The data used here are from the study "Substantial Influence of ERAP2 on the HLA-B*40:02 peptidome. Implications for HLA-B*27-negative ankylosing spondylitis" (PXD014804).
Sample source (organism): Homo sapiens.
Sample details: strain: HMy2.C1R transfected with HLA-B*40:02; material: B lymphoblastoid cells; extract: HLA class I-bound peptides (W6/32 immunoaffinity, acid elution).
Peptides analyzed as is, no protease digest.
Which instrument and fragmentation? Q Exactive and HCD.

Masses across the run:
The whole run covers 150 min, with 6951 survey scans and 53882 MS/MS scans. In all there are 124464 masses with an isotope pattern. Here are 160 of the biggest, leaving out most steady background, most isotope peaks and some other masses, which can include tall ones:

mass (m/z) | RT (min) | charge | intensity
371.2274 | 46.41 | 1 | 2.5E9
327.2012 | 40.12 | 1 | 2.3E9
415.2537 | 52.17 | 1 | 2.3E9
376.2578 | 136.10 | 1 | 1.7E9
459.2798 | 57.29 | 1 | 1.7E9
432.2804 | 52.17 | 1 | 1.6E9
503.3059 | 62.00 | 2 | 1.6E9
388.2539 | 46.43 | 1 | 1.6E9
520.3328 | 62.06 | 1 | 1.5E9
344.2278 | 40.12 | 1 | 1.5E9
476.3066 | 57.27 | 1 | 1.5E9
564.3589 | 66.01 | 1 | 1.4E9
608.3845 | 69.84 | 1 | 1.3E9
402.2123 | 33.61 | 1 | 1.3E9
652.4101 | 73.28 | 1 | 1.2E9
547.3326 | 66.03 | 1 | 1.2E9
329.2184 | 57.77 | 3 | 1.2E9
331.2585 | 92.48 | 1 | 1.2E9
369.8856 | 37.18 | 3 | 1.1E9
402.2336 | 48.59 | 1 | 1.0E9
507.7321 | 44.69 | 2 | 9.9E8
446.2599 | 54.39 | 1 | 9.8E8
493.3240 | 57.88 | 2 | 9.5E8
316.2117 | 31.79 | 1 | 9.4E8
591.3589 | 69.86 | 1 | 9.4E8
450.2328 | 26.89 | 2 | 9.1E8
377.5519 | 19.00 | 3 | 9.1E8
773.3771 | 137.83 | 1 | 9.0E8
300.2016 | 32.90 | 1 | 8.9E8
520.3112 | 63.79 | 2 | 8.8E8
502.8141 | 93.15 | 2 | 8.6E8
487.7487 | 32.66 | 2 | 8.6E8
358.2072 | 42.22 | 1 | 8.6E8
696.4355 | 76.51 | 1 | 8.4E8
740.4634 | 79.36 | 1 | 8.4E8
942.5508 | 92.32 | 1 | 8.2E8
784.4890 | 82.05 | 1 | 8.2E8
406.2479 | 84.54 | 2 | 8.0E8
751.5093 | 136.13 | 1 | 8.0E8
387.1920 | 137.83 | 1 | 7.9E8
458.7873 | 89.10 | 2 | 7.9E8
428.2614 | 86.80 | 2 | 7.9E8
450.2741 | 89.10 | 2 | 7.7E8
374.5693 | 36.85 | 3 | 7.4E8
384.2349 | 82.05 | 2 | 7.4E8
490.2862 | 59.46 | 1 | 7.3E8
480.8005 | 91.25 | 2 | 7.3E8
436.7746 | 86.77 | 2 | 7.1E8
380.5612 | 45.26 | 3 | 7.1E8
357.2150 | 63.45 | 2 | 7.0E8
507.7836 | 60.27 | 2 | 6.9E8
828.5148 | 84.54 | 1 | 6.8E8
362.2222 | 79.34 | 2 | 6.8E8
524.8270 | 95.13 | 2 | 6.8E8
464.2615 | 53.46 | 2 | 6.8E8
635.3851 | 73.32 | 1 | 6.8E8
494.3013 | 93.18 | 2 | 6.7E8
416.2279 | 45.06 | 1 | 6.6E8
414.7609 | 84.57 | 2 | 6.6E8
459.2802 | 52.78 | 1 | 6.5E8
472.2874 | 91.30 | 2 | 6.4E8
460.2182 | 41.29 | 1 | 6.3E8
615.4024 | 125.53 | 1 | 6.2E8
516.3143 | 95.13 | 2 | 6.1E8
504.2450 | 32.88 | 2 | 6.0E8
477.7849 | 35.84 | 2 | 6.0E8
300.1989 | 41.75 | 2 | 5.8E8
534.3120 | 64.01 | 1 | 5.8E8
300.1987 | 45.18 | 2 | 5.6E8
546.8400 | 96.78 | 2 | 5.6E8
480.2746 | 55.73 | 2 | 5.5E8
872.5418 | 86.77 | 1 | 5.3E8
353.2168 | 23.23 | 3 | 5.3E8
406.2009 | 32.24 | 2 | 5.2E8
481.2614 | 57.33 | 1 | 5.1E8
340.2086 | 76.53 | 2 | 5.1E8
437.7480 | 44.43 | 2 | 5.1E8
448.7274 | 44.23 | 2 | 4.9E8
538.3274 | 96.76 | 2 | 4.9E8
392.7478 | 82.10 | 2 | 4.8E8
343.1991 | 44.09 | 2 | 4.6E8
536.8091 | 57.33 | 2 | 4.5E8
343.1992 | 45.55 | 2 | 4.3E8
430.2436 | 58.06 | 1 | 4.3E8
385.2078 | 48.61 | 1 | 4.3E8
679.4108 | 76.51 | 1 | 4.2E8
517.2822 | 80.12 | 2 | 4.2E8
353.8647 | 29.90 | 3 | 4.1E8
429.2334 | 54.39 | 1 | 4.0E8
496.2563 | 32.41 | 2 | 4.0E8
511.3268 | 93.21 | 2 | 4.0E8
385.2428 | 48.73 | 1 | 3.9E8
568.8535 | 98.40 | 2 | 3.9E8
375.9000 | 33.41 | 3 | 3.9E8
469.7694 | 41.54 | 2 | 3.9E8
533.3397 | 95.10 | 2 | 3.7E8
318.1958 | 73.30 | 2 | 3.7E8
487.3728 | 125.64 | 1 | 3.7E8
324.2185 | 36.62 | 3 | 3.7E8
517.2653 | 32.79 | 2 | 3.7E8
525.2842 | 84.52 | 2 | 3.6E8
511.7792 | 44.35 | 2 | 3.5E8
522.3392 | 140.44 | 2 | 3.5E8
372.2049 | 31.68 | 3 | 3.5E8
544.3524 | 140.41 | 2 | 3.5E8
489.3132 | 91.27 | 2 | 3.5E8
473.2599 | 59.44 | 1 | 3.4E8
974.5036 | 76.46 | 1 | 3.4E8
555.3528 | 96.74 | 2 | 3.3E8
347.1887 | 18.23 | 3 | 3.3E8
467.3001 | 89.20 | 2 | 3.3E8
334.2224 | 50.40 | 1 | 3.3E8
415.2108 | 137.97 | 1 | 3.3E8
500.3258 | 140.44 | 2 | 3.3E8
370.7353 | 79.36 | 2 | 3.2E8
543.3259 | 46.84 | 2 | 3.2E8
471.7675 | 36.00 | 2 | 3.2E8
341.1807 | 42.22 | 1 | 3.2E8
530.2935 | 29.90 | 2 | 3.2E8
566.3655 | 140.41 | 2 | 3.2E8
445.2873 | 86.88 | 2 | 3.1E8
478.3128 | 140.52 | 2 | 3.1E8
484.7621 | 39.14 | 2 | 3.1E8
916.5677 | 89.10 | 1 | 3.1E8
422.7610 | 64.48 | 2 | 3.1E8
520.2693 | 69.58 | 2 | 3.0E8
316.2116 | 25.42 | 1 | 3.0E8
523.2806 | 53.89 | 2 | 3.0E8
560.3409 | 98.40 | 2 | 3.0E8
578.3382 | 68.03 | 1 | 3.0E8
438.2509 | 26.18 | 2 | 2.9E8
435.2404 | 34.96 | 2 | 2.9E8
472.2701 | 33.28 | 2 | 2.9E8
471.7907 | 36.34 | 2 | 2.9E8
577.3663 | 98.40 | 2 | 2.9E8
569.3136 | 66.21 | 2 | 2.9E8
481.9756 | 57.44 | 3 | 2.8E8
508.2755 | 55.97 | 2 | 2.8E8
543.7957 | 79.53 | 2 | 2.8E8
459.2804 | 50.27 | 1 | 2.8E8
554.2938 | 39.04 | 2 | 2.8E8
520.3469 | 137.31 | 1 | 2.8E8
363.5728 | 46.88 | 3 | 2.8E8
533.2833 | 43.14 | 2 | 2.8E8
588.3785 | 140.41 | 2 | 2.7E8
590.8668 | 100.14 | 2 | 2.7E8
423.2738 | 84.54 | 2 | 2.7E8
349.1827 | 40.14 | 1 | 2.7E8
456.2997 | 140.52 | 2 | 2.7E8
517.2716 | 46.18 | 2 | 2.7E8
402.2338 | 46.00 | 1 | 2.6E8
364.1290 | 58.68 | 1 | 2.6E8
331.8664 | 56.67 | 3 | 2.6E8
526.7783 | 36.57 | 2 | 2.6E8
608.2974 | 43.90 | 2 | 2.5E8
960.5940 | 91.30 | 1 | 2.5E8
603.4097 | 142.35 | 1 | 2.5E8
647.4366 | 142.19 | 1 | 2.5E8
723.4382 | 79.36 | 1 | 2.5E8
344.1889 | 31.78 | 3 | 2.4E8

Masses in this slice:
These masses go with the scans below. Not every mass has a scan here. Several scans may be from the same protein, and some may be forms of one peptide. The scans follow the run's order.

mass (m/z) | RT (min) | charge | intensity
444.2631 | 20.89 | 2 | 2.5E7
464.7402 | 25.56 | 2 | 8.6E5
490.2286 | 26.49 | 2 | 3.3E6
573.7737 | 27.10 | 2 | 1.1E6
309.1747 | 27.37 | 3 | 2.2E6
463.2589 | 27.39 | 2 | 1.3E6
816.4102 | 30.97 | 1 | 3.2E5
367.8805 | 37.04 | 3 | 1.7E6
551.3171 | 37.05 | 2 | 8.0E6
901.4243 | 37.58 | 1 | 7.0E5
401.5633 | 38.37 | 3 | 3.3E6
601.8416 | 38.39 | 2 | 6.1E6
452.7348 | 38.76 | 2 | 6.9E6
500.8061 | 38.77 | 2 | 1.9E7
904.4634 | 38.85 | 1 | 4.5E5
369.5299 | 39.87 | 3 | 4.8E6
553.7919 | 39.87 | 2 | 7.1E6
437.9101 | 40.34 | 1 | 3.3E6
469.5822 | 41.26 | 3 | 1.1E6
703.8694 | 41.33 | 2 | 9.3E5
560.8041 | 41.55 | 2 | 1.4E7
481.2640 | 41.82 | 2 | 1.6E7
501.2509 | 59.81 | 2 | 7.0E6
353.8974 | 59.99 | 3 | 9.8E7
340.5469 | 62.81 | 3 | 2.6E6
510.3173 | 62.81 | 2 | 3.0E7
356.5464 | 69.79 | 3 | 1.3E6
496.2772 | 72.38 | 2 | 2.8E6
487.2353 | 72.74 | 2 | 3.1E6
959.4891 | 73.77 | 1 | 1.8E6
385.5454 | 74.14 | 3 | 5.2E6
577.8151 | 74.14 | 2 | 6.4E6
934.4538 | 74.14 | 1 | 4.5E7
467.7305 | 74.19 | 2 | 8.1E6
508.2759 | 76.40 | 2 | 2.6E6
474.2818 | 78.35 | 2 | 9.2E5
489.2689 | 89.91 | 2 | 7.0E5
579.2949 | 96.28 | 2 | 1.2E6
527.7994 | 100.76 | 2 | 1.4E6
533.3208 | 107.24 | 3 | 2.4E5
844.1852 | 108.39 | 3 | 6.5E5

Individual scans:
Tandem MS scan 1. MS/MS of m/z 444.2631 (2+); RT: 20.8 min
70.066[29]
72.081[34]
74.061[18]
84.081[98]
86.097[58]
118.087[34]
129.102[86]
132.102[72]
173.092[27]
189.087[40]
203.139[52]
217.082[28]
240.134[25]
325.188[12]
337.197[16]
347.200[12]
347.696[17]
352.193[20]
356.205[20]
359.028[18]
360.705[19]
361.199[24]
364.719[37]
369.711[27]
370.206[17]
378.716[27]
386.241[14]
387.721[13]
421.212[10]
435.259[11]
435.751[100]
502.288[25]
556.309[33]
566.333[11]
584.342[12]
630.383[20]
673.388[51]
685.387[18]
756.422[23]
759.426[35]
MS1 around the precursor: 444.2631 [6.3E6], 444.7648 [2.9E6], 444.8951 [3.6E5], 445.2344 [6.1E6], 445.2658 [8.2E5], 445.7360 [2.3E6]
What it could be:
1. KEKPTTAL: firm
Peak identities:
132.102,y1
203.139,y2
502.288,y5
630.383,y6
759.426,y7
386.241,b3
584.342,b5
685.387,b6
756.422,b7
378.716,b7²⁺
240.134,b2-H2O
566.333,b5-H2O
369.711,b7-H2O²⁺
370.206,b7-NH3²⁺
435.259,parent-H2O²⁺
435.751,parent-NH3²⁺
173.092,TA internal
70.066,imm P
74.061,imm T
84.081,imm K-NH3
86.097,imm L/I

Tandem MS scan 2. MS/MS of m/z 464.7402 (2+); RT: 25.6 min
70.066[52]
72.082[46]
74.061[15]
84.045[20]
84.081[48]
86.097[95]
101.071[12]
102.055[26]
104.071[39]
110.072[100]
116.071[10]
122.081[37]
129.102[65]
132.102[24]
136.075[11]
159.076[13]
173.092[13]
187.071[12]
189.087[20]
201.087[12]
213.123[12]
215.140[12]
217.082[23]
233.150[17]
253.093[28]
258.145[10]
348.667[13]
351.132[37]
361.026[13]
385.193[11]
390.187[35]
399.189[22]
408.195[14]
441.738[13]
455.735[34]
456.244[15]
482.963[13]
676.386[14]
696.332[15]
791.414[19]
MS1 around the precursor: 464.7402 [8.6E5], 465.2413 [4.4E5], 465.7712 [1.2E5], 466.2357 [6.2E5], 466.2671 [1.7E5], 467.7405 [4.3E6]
What it could be:
1. HDVKTDTL: firm
Peak identities:
132.102,y1
233.150,y2
676.386,y6
791.414,y7
253.093,b2
696.332,b6
348.667,b6²⁺
399.189,b7²⁺
215.140,y2-H2O
390.187,b7-H2O²⁺
455.735,parent-H2O²⁺
189.087,TD-CO internal
217.082,TD internal
72.082,imm V
74.061,imm T
84.081,imm K-NH3
86.097,imm L/I
110.072,imm H

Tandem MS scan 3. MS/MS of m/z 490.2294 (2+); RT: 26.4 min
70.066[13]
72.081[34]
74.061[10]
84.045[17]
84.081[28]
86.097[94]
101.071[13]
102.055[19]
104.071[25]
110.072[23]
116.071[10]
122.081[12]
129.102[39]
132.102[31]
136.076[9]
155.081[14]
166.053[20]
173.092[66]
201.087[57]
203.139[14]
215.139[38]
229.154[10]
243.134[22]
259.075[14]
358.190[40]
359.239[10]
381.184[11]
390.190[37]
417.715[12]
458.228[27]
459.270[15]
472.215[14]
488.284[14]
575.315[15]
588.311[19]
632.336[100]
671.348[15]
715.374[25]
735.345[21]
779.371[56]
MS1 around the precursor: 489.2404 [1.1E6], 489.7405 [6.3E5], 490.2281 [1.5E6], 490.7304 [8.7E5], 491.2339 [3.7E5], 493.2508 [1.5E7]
What it could be:
1. AEM[Oxidation]GSERAL: firm
Peak identities:
132.102,y1
203.139,y2
359.239,y3
488.284,y4
575.315,y5
632.336,y6
779.371,y7
390.190,y7²⁺
201.087,b2
715.374,y7-CH4SO
358.190,y7-CH4SO²⁺
381.184,y7-H2O²⁺
173.092,a2
458.228,parent-CH4SO²⁺
84.045,imm E-H2O
86.097,imm L/I
102.055,imm E

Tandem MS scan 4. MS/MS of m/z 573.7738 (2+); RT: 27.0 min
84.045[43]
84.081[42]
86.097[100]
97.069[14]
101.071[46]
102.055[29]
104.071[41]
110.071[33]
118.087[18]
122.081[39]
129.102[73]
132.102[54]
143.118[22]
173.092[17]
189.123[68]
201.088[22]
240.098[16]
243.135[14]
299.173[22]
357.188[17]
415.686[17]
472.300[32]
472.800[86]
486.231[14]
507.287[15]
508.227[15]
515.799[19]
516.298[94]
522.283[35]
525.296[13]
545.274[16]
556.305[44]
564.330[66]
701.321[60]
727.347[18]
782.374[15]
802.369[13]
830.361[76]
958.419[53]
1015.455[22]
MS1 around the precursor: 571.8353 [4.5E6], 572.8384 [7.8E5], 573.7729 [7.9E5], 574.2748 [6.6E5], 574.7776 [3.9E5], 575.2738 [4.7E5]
What it could be:
1. AERESQEQGL: firm
Peak identities:
132.102,y1
189.123,y2
201.088,b2
357.188,b3
486.231,b4
701.321,b6
830.361,b7
415.686,b7²⁺
958.419,b8
1015.455,b9
508.227,b9²⁺
299.173,y3-H2O
173.092,a2
802.369,a7
84.045,imm E-H2O
86.097,imm L/I
101.071,imm Q
102.055,imm E

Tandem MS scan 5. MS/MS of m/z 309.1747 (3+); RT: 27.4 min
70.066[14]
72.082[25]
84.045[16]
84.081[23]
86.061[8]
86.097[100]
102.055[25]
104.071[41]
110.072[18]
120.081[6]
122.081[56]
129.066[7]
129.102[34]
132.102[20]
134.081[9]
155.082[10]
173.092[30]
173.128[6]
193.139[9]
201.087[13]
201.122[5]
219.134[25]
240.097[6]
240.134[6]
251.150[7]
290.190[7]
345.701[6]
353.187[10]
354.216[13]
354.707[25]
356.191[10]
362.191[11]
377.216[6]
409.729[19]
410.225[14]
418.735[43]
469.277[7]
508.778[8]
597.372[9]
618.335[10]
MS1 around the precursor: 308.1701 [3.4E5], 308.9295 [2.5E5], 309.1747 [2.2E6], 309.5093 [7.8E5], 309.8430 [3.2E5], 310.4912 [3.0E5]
What it could be:
1. AEQKIHSL: firm
Peak identities:
132.102,y1
219.134,y2
356.191,y3
469.277,y4
597.372,y5
201.087,b2
201.122,y2-H2O
354.216,y6-H2O²⁺
354.707,y6-NH3²⁺
418.735,y7-H2O²⁺
173.092,a2
251.150,IH internal
84.045,imm E-H2O
84.081,imm K-NH3
86.097,imm L/I
102.055,imm E
110.072,imm H

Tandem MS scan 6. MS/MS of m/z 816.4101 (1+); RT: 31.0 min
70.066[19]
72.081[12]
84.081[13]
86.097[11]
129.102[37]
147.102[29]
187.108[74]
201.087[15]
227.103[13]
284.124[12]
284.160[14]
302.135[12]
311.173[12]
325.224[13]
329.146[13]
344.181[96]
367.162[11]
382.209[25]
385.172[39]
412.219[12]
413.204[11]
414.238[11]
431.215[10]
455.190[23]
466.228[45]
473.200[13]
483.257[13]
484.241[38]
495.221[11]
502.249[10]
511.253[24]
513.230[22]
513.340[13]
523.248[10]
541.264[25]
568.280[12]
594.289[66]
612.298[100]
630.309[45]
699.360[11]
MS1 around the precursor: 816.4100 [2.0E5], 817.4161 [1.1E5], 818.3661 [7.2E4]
What it could be:
1. AETTVGAPA: firm
Peak identities:
187.108,y2
414.238,y5
201.087,b2
302.135,b3
502.249,b5
630.309,b7
385.172,b4-H2O
484.241,b5-H2O
541.264,b6-H2O
612.298,b7-H2O
431.215,ETTV internal
70.066,imm P
72.081,imm V

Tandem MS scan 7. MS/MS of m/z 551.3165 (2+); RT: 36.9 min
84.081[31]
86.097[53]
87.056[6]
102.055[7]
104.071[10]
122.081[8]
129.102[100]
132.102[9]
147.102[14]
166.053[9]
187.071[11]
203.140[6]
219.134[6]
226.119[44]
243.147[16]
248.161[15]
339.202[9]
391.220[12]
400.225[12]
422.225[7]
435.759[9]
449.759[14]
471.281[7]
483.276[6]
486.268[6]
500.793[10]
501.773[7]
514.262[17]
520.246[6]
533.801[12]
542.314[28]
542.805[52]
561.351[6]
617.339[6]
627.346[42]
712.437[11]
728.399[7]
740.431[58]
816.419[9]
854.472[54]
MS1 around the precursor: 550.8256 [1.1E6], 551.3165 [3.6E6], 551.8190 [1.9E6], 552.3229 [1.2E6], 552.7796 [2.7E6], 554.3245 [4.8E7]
What it could be:
1. REVEILNKT: firm
Peak identities:
248.161,y2
514.262,b4
627.346,b5
740.431,b6
854.472,b7
102.055,y1-H2O
483.276,b8-NH3²⁺
486.268,a4
712.437,a6
542.314,parent-H2O²⁺
542.805,parent-NH3²⁺
243.147,NK internal
84.081,imm K-NH3
86.097,imm L/I
87.056,imm N

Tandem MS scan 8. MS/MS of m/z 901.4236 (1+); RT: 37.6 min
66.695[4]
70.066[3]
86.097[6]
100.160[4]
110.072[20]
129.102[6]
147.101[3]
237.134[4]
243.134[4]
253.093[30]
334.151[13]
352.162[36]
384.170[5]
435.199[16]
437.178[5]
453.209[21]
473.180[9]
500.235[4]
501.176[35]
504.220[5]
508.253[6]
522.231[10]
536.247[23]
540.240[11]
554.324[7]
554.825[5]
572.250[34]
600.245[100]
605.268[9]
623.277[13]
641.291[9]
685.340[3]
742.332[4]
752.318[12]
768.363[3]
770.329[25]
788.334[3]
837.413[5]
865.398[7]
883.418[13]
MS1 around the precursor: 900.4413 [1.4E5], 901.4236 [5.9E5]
What it could be:
1. HDVTSTEL: good
Peak identities:
253.093,b2
352.162,b3
453.209,b4
540.240,b5
641.291,b6
770.329,b7
243.134,y2-H2O
435.199,b4-H2O
522.231,b5-H2O
623.277,b6-H2O
752.318,b7-H2O
742.332,a7
883.418,parent-H2O
86.097,imm L/I
110.072,imm H

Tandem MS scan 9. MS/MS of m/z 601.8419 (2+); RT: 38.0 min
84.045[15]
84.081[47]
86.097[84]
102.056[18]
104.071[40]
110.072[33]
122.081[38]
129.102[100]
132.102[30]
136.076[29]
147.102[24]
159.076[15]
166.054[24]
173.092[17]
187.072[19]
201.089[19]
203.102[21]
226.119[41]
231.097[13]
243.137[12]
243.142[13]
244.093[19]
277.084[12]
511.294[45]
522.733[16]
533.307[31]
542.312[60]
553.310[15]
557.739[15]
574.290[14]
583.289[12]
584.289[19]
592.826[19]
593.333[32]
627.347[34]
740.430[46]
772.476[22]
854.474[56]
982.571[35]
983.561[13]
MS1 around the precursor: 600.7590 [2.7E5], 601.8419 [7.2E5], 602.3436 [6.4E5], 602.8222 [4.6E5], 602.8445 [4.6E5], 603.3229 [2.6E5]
Relative to scan 7, the neutral mass is about 101.05 Da heavier. Recurring here: that scan's b5, b6 and b7.
What it could be:
1. REVEILNKTT: firm
Peak identities:
627.347,b5
740.430,b6
854.474,b7
982.571,b8
542.312,b9²⁺
102.056,y1-H2O
203.102,y2-H2O
533.307,b9-H2O²⁺
593.333,parent-NH3²⁺
84.045,imm E-H2O
84.081,imm K-NH3
86.097,imm L/I

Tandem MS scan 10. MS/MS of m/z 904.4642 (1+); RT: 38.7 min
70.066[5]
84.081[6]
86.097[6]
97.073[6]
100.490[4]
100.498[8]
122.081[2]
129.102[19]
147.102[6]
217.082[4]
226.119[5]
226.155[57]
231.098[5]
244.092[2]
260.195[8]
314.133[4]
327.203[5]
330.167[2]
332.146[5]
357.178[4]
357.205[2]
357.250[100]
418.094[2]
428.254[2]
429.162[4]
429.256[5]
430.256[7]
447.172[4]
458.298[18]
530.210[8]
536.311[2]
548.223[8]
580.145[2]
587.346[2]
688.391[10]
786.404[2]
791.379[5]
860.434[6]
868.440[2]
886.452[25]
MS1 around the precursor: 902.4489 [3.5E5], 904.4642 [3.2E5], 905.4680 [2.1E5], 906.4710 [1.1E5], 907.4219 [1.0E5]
What it could be:
1. SETETPKL: firm
Peak identities:
260.195,y2
357.250,y3
458.298,y4
587.346,y5
688.391,y6
217.082,b2
447.172,b4
548.223,b5
429.162,b4-H2O
530.210,b5-H2O
886.452,parent-H2O
226.155,PK internal
231.098,ET internal
314.133,TET-H2O internal
327.203,TPK internal
332.146,TET internal
70.066,imm P
84.081,imm K-NH3
86.097,imm L/I

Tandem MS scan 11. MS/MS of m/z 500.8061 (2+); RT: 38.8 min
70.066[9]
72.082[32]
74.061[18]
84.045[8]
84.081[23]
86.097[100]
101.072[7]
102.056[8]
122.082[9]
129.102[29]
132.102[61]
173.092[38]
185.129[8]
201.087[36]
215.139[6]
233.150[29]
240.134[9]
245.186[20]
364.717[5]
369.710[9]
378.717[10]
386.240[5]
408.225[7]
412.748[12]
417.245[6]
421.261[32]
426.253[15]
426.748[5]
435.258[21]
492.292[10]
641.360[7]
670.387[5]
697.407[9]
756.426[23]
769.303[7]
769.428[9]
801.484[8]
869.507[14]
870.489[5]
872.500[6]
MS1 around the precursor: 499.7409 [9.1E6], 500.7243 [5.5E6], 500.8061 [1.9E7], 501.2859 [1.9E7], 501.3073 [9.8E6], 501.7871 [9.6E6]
Against scan 1, this peptide measures about 113.09 Da heavier. Shared peaks include that scan's b3, b7, b7²⁺ and y1. Shifted by that mass: that scan's y7 to 872.500 (y8 here).
What it could be:
1. KEKPTTALL: tentative
2. KEKELQLL: tentative
Another sequence also explains some of the peaks.
Peak identities for the first candidate:
132.102,y1
245.186,y2
872.500,y8
386.240,b3
756.426,b7
378.717,b7²⁺
869.507,b8
435.258,b8²⁺
240.134,b2-H2O
369.710,b7-H2O²⁺
426.253,b8-H2O²⁺
426.748,b8-NH3²⁺
492.292,parent-NH3²⁺
173.092,TA internal
185.129,AL internal
70.066,imm P
74.061,imm T
84.045,imm E-H2O
84.081,imm K-NH3
86.097,imm L/I
102.056,imm E

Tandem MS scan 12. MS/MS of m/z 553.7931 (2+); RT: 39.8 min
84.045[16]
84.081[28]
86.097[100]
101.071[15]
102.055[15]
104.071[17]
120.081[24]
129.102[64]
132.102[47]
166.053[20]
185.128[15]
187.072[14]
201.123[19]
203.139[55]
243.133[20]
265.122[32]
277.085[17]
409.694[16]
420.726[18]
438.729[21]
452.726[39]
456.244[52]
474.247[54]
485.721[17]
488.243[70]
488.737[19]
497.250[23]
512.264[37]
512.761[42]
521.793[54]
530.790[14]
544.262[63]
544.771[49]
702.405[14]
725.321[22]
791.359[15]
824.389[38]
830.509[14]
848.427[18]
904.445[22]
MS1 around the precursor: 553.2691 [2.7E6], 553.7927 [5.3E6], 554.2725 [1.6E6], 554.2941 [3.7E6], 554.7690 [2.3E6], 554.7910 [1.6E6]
What it could be:
1. M[Oxidation]EKEKELAL: firm
Peak identities:
132.102,y1
203.139,y2
702.405,y6
277.085,b2
791.359,b6
904.445,b7
452.726,b7²⁺
488.243,b8²⁺
185.128,y2-H2O
521.793,parent-CH4SO²⁺
84.045,imm E-H2O
84.081,imm K-NH3
86.097,imm L/I
102.055,imm E

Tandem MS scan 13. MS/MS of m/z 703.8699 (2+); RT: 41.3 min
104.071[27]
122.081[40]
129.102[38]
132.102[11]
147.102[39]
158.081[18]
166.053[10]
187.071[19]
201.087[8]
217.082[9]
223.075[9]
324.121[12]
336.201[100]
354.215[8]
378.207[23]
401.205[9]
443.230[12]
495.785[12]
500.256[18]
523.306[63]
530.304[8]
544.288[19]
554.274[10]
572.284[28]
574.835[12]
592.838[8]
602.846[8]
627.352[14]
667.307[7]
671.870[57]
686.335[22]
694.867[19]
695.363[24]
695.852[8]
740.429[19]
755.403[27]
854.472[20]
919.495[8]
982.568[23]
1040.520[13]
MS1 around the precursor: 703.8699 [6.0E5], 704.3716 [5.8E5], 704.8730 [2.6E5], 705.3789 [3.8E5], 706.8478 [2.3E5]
Compared with scan 9, this peptide measures about 204.06 Da heavier. Recurring here: that scan's b5, b6, b7 and b8.
What it could be:
1. REVEILNKTTGM[Oxidation]: firm
Peak identities:
166.053,y1
223.075,y2
324.121,y3
667.307,y6
627.352,b5
740.429,b6
854.472,b7
982.568,b8
592.838,b10²⁺
671.870,parent-CH4SO²⁺
694.867,parent-H2O²⁺
695.363,parent-NH3²⁺

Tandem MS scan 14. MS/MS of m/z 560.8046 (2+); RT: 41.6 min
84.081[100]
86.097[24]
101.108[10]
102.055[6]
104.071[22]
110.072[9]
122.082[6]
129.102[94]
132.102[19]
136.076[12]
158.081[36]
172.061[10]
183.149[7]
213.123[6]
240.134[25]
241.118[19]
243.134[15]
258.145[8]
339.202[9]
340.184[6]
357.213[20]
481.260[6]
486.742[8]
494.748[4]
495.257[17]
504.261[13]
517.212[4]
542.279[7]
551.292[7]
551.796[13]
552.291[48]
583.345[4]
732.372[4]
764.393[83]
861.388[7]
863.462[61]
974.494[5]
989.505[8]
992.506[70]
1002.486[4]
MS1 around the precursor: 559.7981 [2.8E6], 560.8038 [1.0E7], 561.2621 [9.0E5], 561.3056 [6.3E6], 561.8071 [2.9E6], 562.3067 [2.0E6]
What it could be:
1. KEVPRSYEL: firm
Peak identities:
132.102,y1
764.393,y6
863.462,y7
992.506,y8
258.145,b2
357.213,b3
989.505,b8
495.257,b8²⁺
243.134,y2-H2O
974.494,y8-H2O
240.134,b2-H2O
241.118,b2-NH3
339.202,b3-H2O
340.184,b3-NH3
486.742,b8-NH3²⁺
101.108,a1
551.796,parent-H2O²⁺
552.291,parent-NH3²⁺
84.081,imm K-NH3
86.097,imm L/I
102.055,imm E
136.076,imm Y

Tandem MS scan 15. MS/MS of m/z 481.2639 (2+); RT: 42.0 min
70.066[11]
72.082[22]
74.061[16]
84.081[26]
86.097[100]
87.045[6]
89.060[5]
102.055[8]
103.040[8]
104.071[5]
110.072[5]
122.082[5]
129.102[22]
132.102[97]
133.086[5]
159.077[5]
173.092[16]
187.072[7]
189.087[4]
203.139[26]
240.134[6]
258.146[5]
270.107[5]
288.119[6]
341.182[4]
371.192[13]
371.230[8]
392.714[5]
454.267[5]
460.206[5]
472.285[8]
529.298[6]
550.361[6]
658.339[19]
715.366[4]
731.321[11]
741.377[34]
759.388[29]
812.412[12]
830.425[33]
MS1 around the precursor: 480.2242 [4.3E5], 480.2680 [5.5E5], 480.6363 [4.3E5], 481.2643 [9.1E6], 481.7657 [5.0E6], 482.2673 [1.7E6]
What it could be:
1. KEITGETAL: firm
Peak identities:
132.102,y1
203.139,y2
258.146,b2
371.230,b3
529.298,b5
658.339,b6
759.388,b7
830.425,b8
240.134,b2-H2O
454.267,b4-H2O
741.377,b7-H2O
371.192,b7-H2O²⁺
812.412,b8-H2O
159.077,TG internal
173.092,TA internal
187.072,GE internal
270.107,TGE-H2O internal
288.119,TGE internal
74.061,imm T
84.081,imm K-NH3
86.097,imm L/I
102.055,imm E

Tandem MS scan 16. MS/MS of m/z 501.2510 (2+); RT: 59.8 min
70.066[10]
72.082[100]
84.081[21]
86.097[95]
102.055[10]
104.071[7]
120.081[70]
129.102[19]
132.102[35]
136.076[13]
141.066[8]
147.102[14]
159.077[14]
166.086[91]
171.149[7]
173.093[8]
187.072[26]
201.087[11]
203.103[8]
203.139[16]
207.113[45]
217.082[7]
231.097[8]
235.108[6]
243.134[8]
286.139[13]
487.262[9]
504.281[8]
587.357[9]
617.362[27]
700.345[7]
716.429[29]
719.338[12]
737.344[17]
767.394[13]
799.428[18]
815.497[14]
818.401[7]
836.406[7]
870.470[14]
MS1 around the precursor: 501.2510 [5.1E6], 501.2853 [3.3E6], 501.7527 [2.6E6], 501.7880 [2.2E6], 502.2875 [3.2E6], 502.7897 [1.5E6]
What it could be:
1. SFDKTASVF: fair
Peak identities:
166.086,y1
767.394,y7
235.108,b2
737.344,b7
719.338,b7-H2O
818.401,b8-H2O
207.113,a2
141.066,AS-H2O internal
159.077,AS internal
173.093,TA internal
72.082,imm V
84.081,imm K-NH3
120.081,imm F
Probably mixed in: GEVVIRDTL (2+, m/z 501.29): y1 132.102, b2 187.072, b3 286.139, y4 504.281, y5 617.362, y6 716.429, y7 815.497, b8 870.470

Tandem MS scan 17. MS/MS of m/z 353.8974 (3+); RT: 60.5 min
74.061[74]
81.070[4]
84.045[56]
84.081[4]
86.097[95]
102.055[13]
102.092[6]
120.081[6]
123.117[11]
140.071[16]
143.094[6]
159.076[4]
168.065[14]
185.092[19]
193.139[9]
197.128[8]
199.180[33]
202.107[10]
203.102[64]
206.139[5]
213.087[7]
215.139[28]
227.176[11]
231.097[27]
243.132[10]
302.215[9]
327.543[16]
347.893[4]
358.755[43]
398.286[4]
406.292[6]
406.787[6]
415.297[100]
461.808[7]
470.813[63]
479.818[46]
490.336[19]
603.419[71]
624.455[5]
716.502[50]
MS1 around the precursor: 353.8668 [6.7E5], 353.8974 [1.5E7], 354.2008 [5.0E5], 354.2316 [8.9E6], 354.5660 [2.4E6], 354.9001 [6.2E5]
What it could be:
1. TEILIFIIV-[Amidated]: fair
2. TLEKKVIKT: speculative
Another sequence also explains some of the peaks.
Peak identities for the first candidate:
490.336,y4
603.419,y5
716.502,y6
231.097,b2
213.087,b2-H2O
74.061,a1
203.102,a2
347.893,parent-H2O³⁺
199.180,IL-CO internal
215.139,EI-CO internal
227.176,IL internal
243.132,EI internal
84.045,imm E-H2O
86.097,imm L/I
102.055,imm E
120.081,imm F

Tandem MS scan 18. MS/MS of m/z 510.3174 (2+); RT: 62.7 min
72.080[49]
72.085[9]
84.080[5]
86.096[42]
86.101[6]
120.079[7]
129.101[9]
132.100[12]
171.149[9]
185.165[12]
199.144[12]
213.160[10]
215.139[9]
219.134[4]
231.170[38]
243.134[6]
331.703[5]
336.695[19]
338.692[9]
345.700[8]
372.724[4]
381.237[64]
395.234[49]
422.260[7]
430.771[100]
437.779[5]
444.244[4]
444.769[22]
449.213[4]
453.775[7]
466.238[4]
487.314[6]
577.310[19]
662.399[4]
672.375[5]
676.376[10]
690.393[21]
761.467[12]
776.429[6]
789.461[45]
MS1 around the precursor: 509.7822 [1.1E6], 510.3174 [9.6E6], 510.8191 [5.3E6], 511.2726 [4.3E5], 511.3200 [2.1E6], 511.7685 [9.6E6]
What it could be:
1. REYKLVVL: firm
Peak identities:
132.100,y1
231.170,y2
449.213,b3
577.310,b4
690.393,b5
345.700,b5²⁺
789.461,b6
395.234,b6²⁺
444.769,b7²⁺
213.160,y2-H2O
336.695,b5-H2O²⁺
662.399,a5
761.467,a6
171.149,VV-CO internal
199.144,VV internal
72.080,imm V
84.080,imm K-NH3
86.096,imm L/I

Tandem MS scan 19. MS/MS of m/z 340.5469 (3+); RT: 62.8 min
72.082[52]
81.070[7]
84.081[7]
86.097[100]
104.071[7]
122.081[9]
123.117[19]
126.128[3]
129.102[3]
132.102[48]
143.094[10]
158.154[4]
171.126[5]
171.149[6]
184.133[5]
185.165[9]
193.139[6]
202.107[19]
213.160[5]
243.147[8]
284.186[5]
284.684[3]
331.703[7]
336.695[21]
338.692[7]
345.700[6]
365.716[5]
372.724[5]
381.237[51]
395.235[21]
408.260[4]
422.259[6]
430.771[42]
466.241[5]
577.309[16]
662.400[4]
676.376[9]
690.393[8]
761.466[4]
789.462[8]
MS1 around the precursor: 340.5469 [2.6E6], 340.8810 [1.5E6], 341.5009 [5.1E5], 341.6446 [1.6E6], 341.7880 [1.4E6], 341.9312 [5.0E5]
The same neutral mass as scan 18, at another charge and at about the same time. The peaks in common include that scan's b4, b5, b5²⁺, b6, b6²⁺ and y1.
What it could be:
1. REYKLVVL: firm
Peak identities:
132.102,y1
577.309,b4
690.393,b5
345.700,b5²⁺
789.462,b6
395.235,b6²⁺
213.160,y2-H2O
336.695,b5-H2O²⁺
662.400,a5
761.466,a6
72.082,imm V
84.081,imm K-NH3
86.097,imm L/I

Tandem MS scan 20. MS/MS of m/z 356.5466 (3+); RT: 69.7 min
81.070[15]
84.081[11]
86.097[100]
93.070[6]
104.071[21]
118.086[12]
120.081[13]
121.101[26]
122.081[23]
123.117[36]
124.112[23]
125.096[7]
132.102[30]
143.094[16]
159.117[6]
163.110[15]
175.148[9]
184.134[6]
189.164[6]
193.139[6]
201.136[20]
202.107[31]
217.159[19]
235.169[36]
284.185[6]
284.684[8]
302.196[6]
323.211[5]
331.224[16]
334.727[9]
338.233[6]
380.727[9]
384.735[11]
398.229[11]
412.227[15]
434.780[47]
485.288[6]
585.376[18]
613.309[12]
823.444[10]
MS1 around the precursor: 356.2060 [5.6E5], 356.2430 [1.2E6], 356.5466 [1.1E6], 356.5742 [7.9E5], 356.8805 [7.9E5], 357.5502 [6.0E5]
What it could be:
1. KEFHAPLII: good
Peak identities:
132.102,y1
613.309,b5
823.444,b7
412.227,b7²⁺
84.081,imm K-NH3
86.097,imm L/I
120.081,imm F

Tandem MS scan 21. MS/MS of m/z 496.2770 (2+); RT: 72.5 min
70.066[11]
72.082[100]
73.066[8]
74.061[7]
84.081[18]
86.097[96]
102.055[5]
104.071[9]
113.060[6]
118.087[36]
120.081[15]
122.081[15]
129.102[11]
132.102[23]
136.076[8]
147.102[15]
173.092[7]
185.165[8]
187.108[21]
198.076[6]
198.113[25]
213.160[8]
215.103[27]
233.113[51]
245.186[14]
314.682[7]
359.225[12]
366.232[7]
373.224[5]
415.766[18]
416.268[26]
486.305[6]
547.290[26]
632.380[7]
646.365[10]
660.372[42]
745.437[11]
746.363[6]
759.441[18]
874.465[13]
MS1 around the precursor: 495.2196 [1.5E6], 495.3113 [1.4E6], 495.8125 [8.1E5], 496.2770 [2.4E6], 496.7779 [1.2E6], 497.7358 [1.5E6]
What it could be:
1. KEFAAIVDV: firm
Peak identities:
118.087,y1
233.113,y2
547.290,b5
660.372,b6
759.441,b7
874.465,b8
215.103,y2-H2O
632.380,a6
185.165,IV-CO internal
213.160,IV internal
72.082,imm V
84.081,imm K-NH3
86.097,imm L/I
102.055,imm E
120.081,imm F

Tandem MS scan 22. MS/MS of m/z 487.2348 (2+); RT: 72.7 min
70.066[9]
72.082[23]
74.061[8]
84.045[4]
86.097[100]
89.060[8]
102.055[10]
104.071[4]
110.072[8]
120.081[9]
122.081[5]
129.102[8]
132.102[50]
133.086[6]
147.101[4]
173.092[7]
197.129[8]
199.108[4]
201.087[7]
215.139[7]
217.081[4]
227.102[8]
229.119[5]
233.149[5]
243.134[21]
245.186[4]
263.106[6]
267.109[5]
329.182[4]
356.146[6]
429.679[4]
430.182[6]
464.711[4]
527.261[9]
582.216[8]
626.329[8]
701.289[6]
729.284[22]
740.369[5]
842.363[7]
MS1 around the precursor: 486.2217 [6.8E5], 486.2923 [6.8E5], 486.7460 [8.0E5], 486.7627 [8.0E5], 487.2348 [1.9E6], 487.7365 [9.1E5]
What it could be:
1. AEHEDFLL: good
Peak identities:
132.102,y1
245.186,y2
201.087,b2
582.216,b5
729.284,b6
842.363,b7
173.092,a2
701.289,a6
267.109,EH internal
84.045,imm E-H2O
86.097,imm L/I
102.055,imm E
110.072,imm H
120.081,imm F

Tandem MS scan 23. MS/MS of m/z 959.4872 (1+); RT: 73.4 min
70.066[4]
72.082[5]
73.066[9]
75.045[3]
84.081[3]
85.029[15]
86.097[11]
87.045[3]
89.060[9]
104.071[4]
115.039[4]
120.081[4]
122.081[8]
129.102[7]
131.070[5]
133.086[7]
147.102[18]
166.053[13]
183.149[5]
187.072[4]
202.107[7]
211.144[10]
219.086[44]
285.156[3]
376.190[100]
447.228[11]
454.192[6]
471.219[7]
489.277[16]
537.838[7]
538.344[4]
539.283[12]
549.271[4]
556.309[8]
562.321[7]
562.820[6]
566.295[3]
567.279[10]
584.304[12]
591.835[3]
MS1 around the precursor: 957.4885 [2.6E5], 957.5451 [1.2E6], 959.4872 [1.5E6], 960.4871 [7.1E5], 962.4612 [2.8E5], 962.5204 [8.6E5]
What it could be:
1. GEGNILPIM[Oxidation]: firm
Peak identities:
166.053,y1
376.190,y3
489.277,y4
187.072,b2
471.219,b5
584.304,b6
454.192,b5-NH3
566.295,b6-H2O
567.279,b6-NH3
556.309,a6
183.149,LP-CO internal
211.144,LP internal
285.156,GNI internal
70.066,imm P
86.097,imm L/I

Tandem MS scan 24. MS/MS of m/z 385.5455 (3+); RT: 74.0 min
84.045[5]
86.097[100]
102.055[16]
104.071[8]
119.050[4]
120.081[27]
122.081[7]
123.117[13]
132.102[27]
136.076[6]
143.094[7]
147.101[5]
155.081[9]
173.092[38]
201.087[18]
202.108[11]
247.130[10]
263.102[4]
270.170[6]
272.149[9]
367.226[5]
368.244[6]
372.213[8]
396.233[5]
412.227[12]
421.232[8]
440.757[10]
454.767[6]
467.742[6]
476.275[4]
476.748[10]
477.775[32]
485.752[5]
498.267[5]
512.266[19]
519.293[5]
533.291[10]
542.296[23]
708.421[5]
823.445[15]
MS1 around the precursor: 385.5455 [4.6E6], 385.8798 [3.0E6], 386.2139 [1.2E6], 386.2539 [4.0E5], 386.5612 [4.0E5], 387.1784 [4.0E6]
What it could be:
1. AEYRKLFDL: firm
Peak identities:
132.102,y1
247.130,y2
477.775,y7²⁺
542.296,y8²⁺
201.087,b2
512.266,b8²⁺
533.291,y8-H2O²⁺
372.213,b6-H2O²⁺
173.092,a2
263.102,FD internal
84.045,imm E-H2O
86.097,imm L/I
102.055,imm E
120.081,imm F
136.076,imm Y

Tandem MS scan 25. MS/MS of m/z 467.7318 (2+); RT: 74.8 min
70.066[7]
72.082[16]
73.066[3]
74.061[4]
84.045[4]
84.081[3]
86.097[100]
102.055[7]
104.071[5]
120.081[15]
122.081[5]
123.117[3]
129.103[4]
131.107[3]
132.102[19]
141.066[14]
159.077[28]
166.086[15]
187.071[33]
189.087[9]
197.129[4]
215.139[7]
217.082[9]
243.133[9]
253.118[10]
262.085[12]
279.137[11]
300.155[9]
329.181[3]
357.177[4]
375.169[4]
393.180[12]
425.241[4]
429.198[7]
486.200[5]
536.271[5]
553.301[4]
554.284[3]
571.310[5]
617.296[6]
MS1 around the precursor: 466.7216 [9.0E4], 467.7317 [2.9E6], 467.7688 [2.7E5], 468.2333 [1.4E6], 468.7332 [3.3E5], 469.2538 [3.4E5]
What it could be:
1. GEIEINM[Oxidation]L: firm
Peak identities:
132.102,y1
279.137,y2
393.180,y3
187.071,b2
300.155,b3
429.198,b4
215.139,y2-CH4SO
329.181,y3-CH4SO
375.169,y3-H2O
571.310,y5-CH4SO
617.296,y5-H2O
159.077,a2
243.133,EI internal
262.085,NM[Oxidation] internal
357.177,EIN internal
84.045,imm E-H2O
86.097,imm L/I
102.055,imm E

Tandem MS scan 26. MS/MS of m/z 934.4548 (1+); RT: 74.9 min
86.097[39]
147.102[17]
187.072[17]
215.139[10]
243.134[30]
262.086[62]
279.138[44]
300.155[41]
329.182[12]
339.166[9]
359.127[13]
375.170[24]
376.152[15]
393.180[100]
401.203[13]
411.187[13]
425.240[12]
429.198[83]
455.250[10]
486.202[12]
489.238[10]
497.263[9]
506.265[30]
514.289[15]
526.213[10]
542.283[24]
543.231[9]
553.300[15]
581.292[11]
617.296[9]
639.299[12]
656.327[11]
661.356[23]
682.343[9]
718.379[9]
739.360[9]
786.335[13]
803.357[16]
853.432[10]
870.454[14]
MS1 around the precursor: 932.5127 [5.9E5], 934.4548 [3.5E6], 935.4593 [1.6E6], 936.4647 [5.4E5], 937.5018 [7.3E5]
The same neutral mass as scan 25, at another charge and at about the same time. The peaks in common include scan 25's b2, b3, b4, y2 and y3.
What it could be:
1. GEIEINM[Oxidation]L: firm
Peak identities:
279.138,y2
393.180,y3
506.265,y4
187.072,b2
300.155,b3
429.198,b4
542.283,b5
656.327,b6
803.357,b7
215.139,y2-CH4SO
329.182,y3-CH4SO
375.170,y3-H2O
489.238,y4-NH3
617.296,y5-H2O
411.187,b4-H2O
639.299,b6-NH3
739.360,b7-CH4SO
786.335,b7-NH3
401.203,a4
514.289,a5
870.454,parent-CH4SO
243.134,EI internal
262.086,NM[Oxidation] internal
86.097,imm L/I
Probably mixed in: SEGPPLTSF (1+, m/z 934.45): b6 581.292, y6 661.356, b7 682.343, y7 718.379

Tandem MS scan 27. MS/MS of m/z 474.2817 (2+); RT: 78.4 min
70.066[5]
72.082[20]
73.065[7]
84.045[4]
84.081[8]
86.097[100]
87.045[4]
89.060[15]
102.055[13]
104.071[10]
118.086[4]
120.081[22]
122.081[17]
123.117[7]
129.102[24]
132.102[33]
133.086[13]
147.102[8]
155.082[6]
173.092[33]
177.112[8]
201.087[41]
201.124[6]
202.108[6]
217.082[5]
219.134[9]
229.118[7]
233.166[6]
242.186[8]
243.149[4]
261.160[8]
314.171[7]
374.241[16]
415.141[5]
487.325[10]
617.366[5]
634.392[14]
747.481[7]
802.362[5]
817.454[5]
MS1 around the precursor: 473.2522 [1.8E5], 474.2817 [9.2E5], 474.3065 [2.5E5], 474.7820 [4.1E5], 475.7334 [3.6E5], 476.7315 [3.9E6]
What it could be:
1. AEIFLKNL: firm
Peak identities:
132.102,y1
374.241,y3
487.325,y4
634.392,y5
747.481,y6
201.087,b2
314.171,b3
229.118,y2-NH3
617.366,y5-NH3
173.092,a2
233.166,IF-CO internal
242.186,LK internal
261.160,IF internal
84.045,imm E-H2O
84.081,imm K-NH3
86.097,imm L/I
102.055,imm E
120.081,imm F

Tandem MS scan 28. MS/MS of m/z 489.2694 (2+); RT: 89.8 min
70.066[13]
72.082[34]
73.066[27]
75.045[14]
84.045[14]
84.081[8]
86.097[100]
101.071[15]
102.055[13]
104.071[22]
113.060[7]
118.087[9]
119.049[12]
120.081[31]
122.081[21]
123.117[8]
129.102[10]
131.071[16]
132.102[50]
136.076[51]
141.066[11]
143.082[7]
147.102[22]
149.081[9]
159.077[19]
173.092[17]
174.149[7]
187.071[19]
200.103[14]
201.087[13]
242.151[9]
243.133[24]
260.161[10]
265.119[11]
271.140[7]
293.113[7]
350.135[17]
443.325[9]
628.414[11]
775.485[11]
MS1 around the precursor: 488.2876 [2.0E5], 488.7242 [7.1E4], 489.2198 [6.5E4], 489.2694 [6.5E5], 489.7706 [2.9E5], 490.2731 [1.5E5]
What it could be:
1. GEYLLAAQL: firm
Peak identities:
132.102,y1
260.161,y2
187.071,b2
350.135,b3
242.151,y2-H2O
243.133,y2-NH3
159.077,a2
143.082,AA internal
200.103,AQ internal
265.119,EY-CO internal
271.140,AAQ internal
293.113,EY internal
84.045,imm E-H2O
86.097,imm L/I
101.071,imm Q
102.055,imm E
136.076,imm Y

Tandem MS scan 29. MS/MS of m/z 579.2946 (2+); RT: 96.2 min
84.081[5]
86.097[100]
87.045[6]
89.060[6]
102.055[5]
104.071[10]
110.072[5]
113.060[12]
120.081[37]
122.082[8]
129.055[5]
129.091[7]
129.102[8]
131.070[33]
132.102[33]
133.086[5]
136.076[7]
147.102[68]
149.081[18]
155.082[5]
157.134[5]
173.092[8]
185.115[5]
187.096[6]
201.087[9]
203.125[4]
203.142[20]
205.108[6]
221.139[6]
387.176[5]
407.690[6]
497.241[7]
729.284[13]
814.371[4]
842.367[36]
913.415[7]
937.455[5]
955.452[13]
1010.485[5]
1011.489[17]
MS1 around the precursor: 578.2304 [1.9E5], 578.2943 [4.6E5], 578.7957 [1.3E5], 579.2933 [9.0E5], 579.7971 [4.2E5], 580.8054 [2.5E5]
Against scan 22, the neutral mass is about 184.12 Da heavier. Shared peaks include that scan's b2, b6, b7 and y1.
What it could be:
1. AEHEDFLLAL: firm
Peak identities:
132.102,y1
203.142,y2
201.087,b2
729.284,b6
842.367,b7
955.452,b8
173.092,a2
814.371,a7
86.097,imm L/I
102.055,imm E
110.072,imm H
120.081,imm F

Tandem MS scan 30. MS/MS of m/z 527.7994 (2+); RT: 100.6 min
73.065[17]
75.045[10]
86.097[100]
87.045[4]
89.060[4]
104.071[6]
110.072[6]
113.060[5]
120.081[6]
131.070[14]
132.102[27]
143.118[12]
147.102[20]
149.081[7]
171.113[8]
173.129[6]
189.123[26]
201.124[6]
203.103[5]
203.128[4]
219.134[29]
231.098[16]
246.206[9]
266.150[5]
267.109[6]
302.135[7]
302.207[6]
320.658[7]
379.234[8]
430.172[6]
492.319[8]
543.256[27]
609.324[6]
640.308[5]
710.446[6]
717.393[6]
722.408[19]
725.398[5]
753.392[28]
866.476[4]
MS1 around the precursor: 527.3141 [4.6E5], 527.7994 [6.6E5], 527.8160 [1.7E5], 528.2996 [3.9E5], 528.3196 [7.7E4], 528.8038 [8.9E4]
What it could be:
1. HEYLPILGL: firm
Peak identities:
132.102,y1
189.123,y2
302.207,y3
267.109,b2
430.172,b3
543.256,b4
640.308,b5
320.658,b5²⁺
753.392,b6
866.476,b7
171.113,y2-H2O
725.398,a6
86.097,imm L/I
110.072,imm H

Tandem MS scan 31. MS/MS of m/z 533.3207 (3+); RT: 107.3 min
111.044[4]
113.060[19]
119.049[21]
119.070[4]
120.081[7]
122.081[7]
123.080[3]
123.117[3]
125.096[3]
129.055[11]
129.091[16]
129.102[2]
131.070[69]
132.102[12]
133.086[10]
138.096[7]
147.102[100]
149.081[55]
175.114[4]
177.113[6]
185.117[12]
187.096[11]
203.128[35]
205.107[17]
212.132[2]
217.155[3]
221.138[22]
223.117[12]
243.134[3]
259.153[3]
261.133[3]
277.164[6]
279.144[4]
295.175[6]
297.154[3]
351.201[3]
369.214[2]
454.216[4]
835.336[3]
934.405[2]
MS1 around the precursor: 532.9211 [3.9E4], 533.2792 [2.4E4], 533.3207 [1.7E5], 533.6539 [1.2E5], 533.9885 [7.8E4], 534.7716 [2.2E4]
What it could be: unidentified

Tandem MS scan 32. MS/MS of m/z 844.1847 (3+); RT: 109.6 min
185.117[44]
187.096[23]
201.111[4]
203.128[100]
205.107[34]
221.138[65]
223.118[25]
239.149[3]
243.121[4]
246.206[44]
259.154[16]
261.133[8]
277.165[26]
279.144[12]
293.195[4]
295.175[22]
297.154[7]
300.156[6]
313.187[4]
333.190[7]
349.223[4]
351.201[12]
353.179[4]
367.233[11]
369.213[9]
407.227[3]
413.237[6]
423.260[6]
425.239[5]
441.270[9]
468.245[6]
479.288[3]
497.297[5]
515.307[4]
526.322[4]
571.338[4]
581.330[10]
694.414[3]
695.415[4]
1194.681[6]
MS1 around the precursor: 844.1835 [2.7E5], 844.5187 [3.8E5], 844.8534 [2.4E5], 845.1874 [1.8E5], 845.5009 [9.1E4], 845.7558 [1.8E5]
What it could be: no reliable match

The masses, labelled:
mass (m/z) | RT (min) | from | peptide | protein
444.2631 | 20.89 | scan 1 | KEKPTTAL | ILF3
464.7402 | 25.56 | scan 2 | HDVKTDTL | CHD6
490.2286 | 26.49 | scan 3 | AEM[Oxidation]GSERAL | IKZF3
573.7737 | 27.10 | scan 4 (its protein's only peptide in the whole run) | AERESQEQGL | HIP1R (rests on one peptide)
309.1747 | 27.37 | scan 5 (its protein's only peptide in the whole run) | AEQKIHSL | RGS12 (rests on one peptide)
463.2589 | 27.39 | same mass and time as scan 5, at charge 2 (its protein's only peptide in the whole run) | AEQKIHSL | RGS12 (rests on one peptide)
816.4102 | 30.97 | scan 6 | AETTVGAPA | CHI3L2
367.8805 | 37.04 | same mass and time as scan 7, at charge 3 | REVEILNKT | RAPGEF1
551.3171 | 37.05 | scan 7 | REVEILNKT | RAPGEF1
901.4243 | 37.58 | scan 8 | HDVTSTEL | TIPIN
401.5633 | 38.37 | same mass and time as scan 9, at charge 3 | REVEILNKTT | RAPGEF1
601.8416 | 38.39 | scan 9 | REVEILNKTT | RAPGEF1
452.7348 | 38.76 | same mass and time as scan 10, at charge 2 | SETETPKL | CHD4
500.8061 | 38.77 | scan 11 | KEKPTTALL (uncertain) | ILF3, if the peptide is right
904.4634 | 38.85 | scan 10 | SETETPKL | CHD4
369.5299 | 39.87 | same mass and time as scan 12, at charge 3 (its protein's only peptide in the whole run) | M[Oxidation]EKEKELAL | CEP135 (rests on one peptide)
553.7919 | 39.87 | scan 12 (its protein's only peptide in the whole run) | M[Oxidation]EKEKELAL | CEP135 (rests on one peptide)
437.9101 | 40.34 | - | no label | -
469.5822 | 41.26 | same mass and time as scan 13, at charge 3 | REVEILNKTTGM[Oxidation] | RAPGEF1
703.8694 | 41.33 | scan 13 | REVEILNKTTGM[Oxidation] | RAPGEF1
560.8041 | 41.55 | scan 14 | KEVPRSYEL | IKZF3
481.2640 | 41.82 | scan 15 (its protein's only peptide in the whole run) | KEITGETAL | INTS6L (rests on one peptide)
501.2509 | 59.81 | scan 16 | SFDKTASVF (uncertain) | THOC3, if the peptide is right
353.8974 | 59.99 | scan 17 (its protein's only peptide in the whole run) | TEILIFIIV-[Amidated] (uncertain) | OR8H2, if the peptide is right (rests on one peptide)
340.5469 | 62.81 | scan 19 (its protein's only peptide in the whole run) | REYKLVVL | RAP1A (or a close relative) (rests on one peptide)
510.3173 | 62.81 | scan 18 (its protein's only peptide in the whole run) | REYKLVVL | RAP1A (or a close relative) (rests on one peptide)
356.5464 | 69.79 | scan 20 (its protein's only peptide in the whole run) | KEFHAPLII | UAP1 (rests on one peptide)
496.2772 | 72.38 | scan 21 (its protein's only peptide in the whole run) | KEFAAIVDV | TXNDC11 (rests on one peptide)
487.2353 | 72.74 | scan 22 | AEHEDFLL | RNF216
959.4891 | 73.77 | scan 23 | GEGNILPIM[Oxidation] | PEX19
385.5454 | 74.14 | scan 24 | AEYRKLFDL | CYFIP1
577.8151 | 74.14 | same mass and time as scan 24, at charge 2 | AEYRKLFDL | CYFIP1
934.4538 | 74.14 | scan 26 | GEIEINM[Oxidation]L | PHF12
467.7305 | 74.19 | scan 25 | GEIEINM[Oxidation]L | PHF12
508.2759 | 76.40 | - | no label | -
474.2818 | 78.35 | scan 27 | AEIFLKNL | CTH
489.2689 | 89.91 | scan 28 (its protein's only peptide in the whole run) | GEYLLAAQL | WDR18 (rests on one peptide)
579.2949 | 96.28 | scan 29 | AEHEDFLLAL | RNF216
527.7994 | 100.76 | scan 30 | HEYLPILGL | GOT1
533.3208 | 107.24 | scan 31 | no label | -
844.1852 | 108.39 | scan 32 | no label | -

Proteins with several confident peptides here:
- Scans 3 and 14: 2 peptides of Zinc finger protein Aiolos (IKZF3, Q9UKT9). These scans cover residues 246-254 and 419-427 of its 509 residues.
- Scans 7, 9 and 13: 3 peptides of Rap guanine nucleotide exchange factor 1 (RAPGEF1, Q13905). These scans cover residues 239-250 of its 1077 residues.
- Scans 22 and 29: 2 peptides of E3 ubiquitin-protein ligase RNF216 (RNF216, Q9NWF9). These scans cover residues 490-499 of its 866 residues.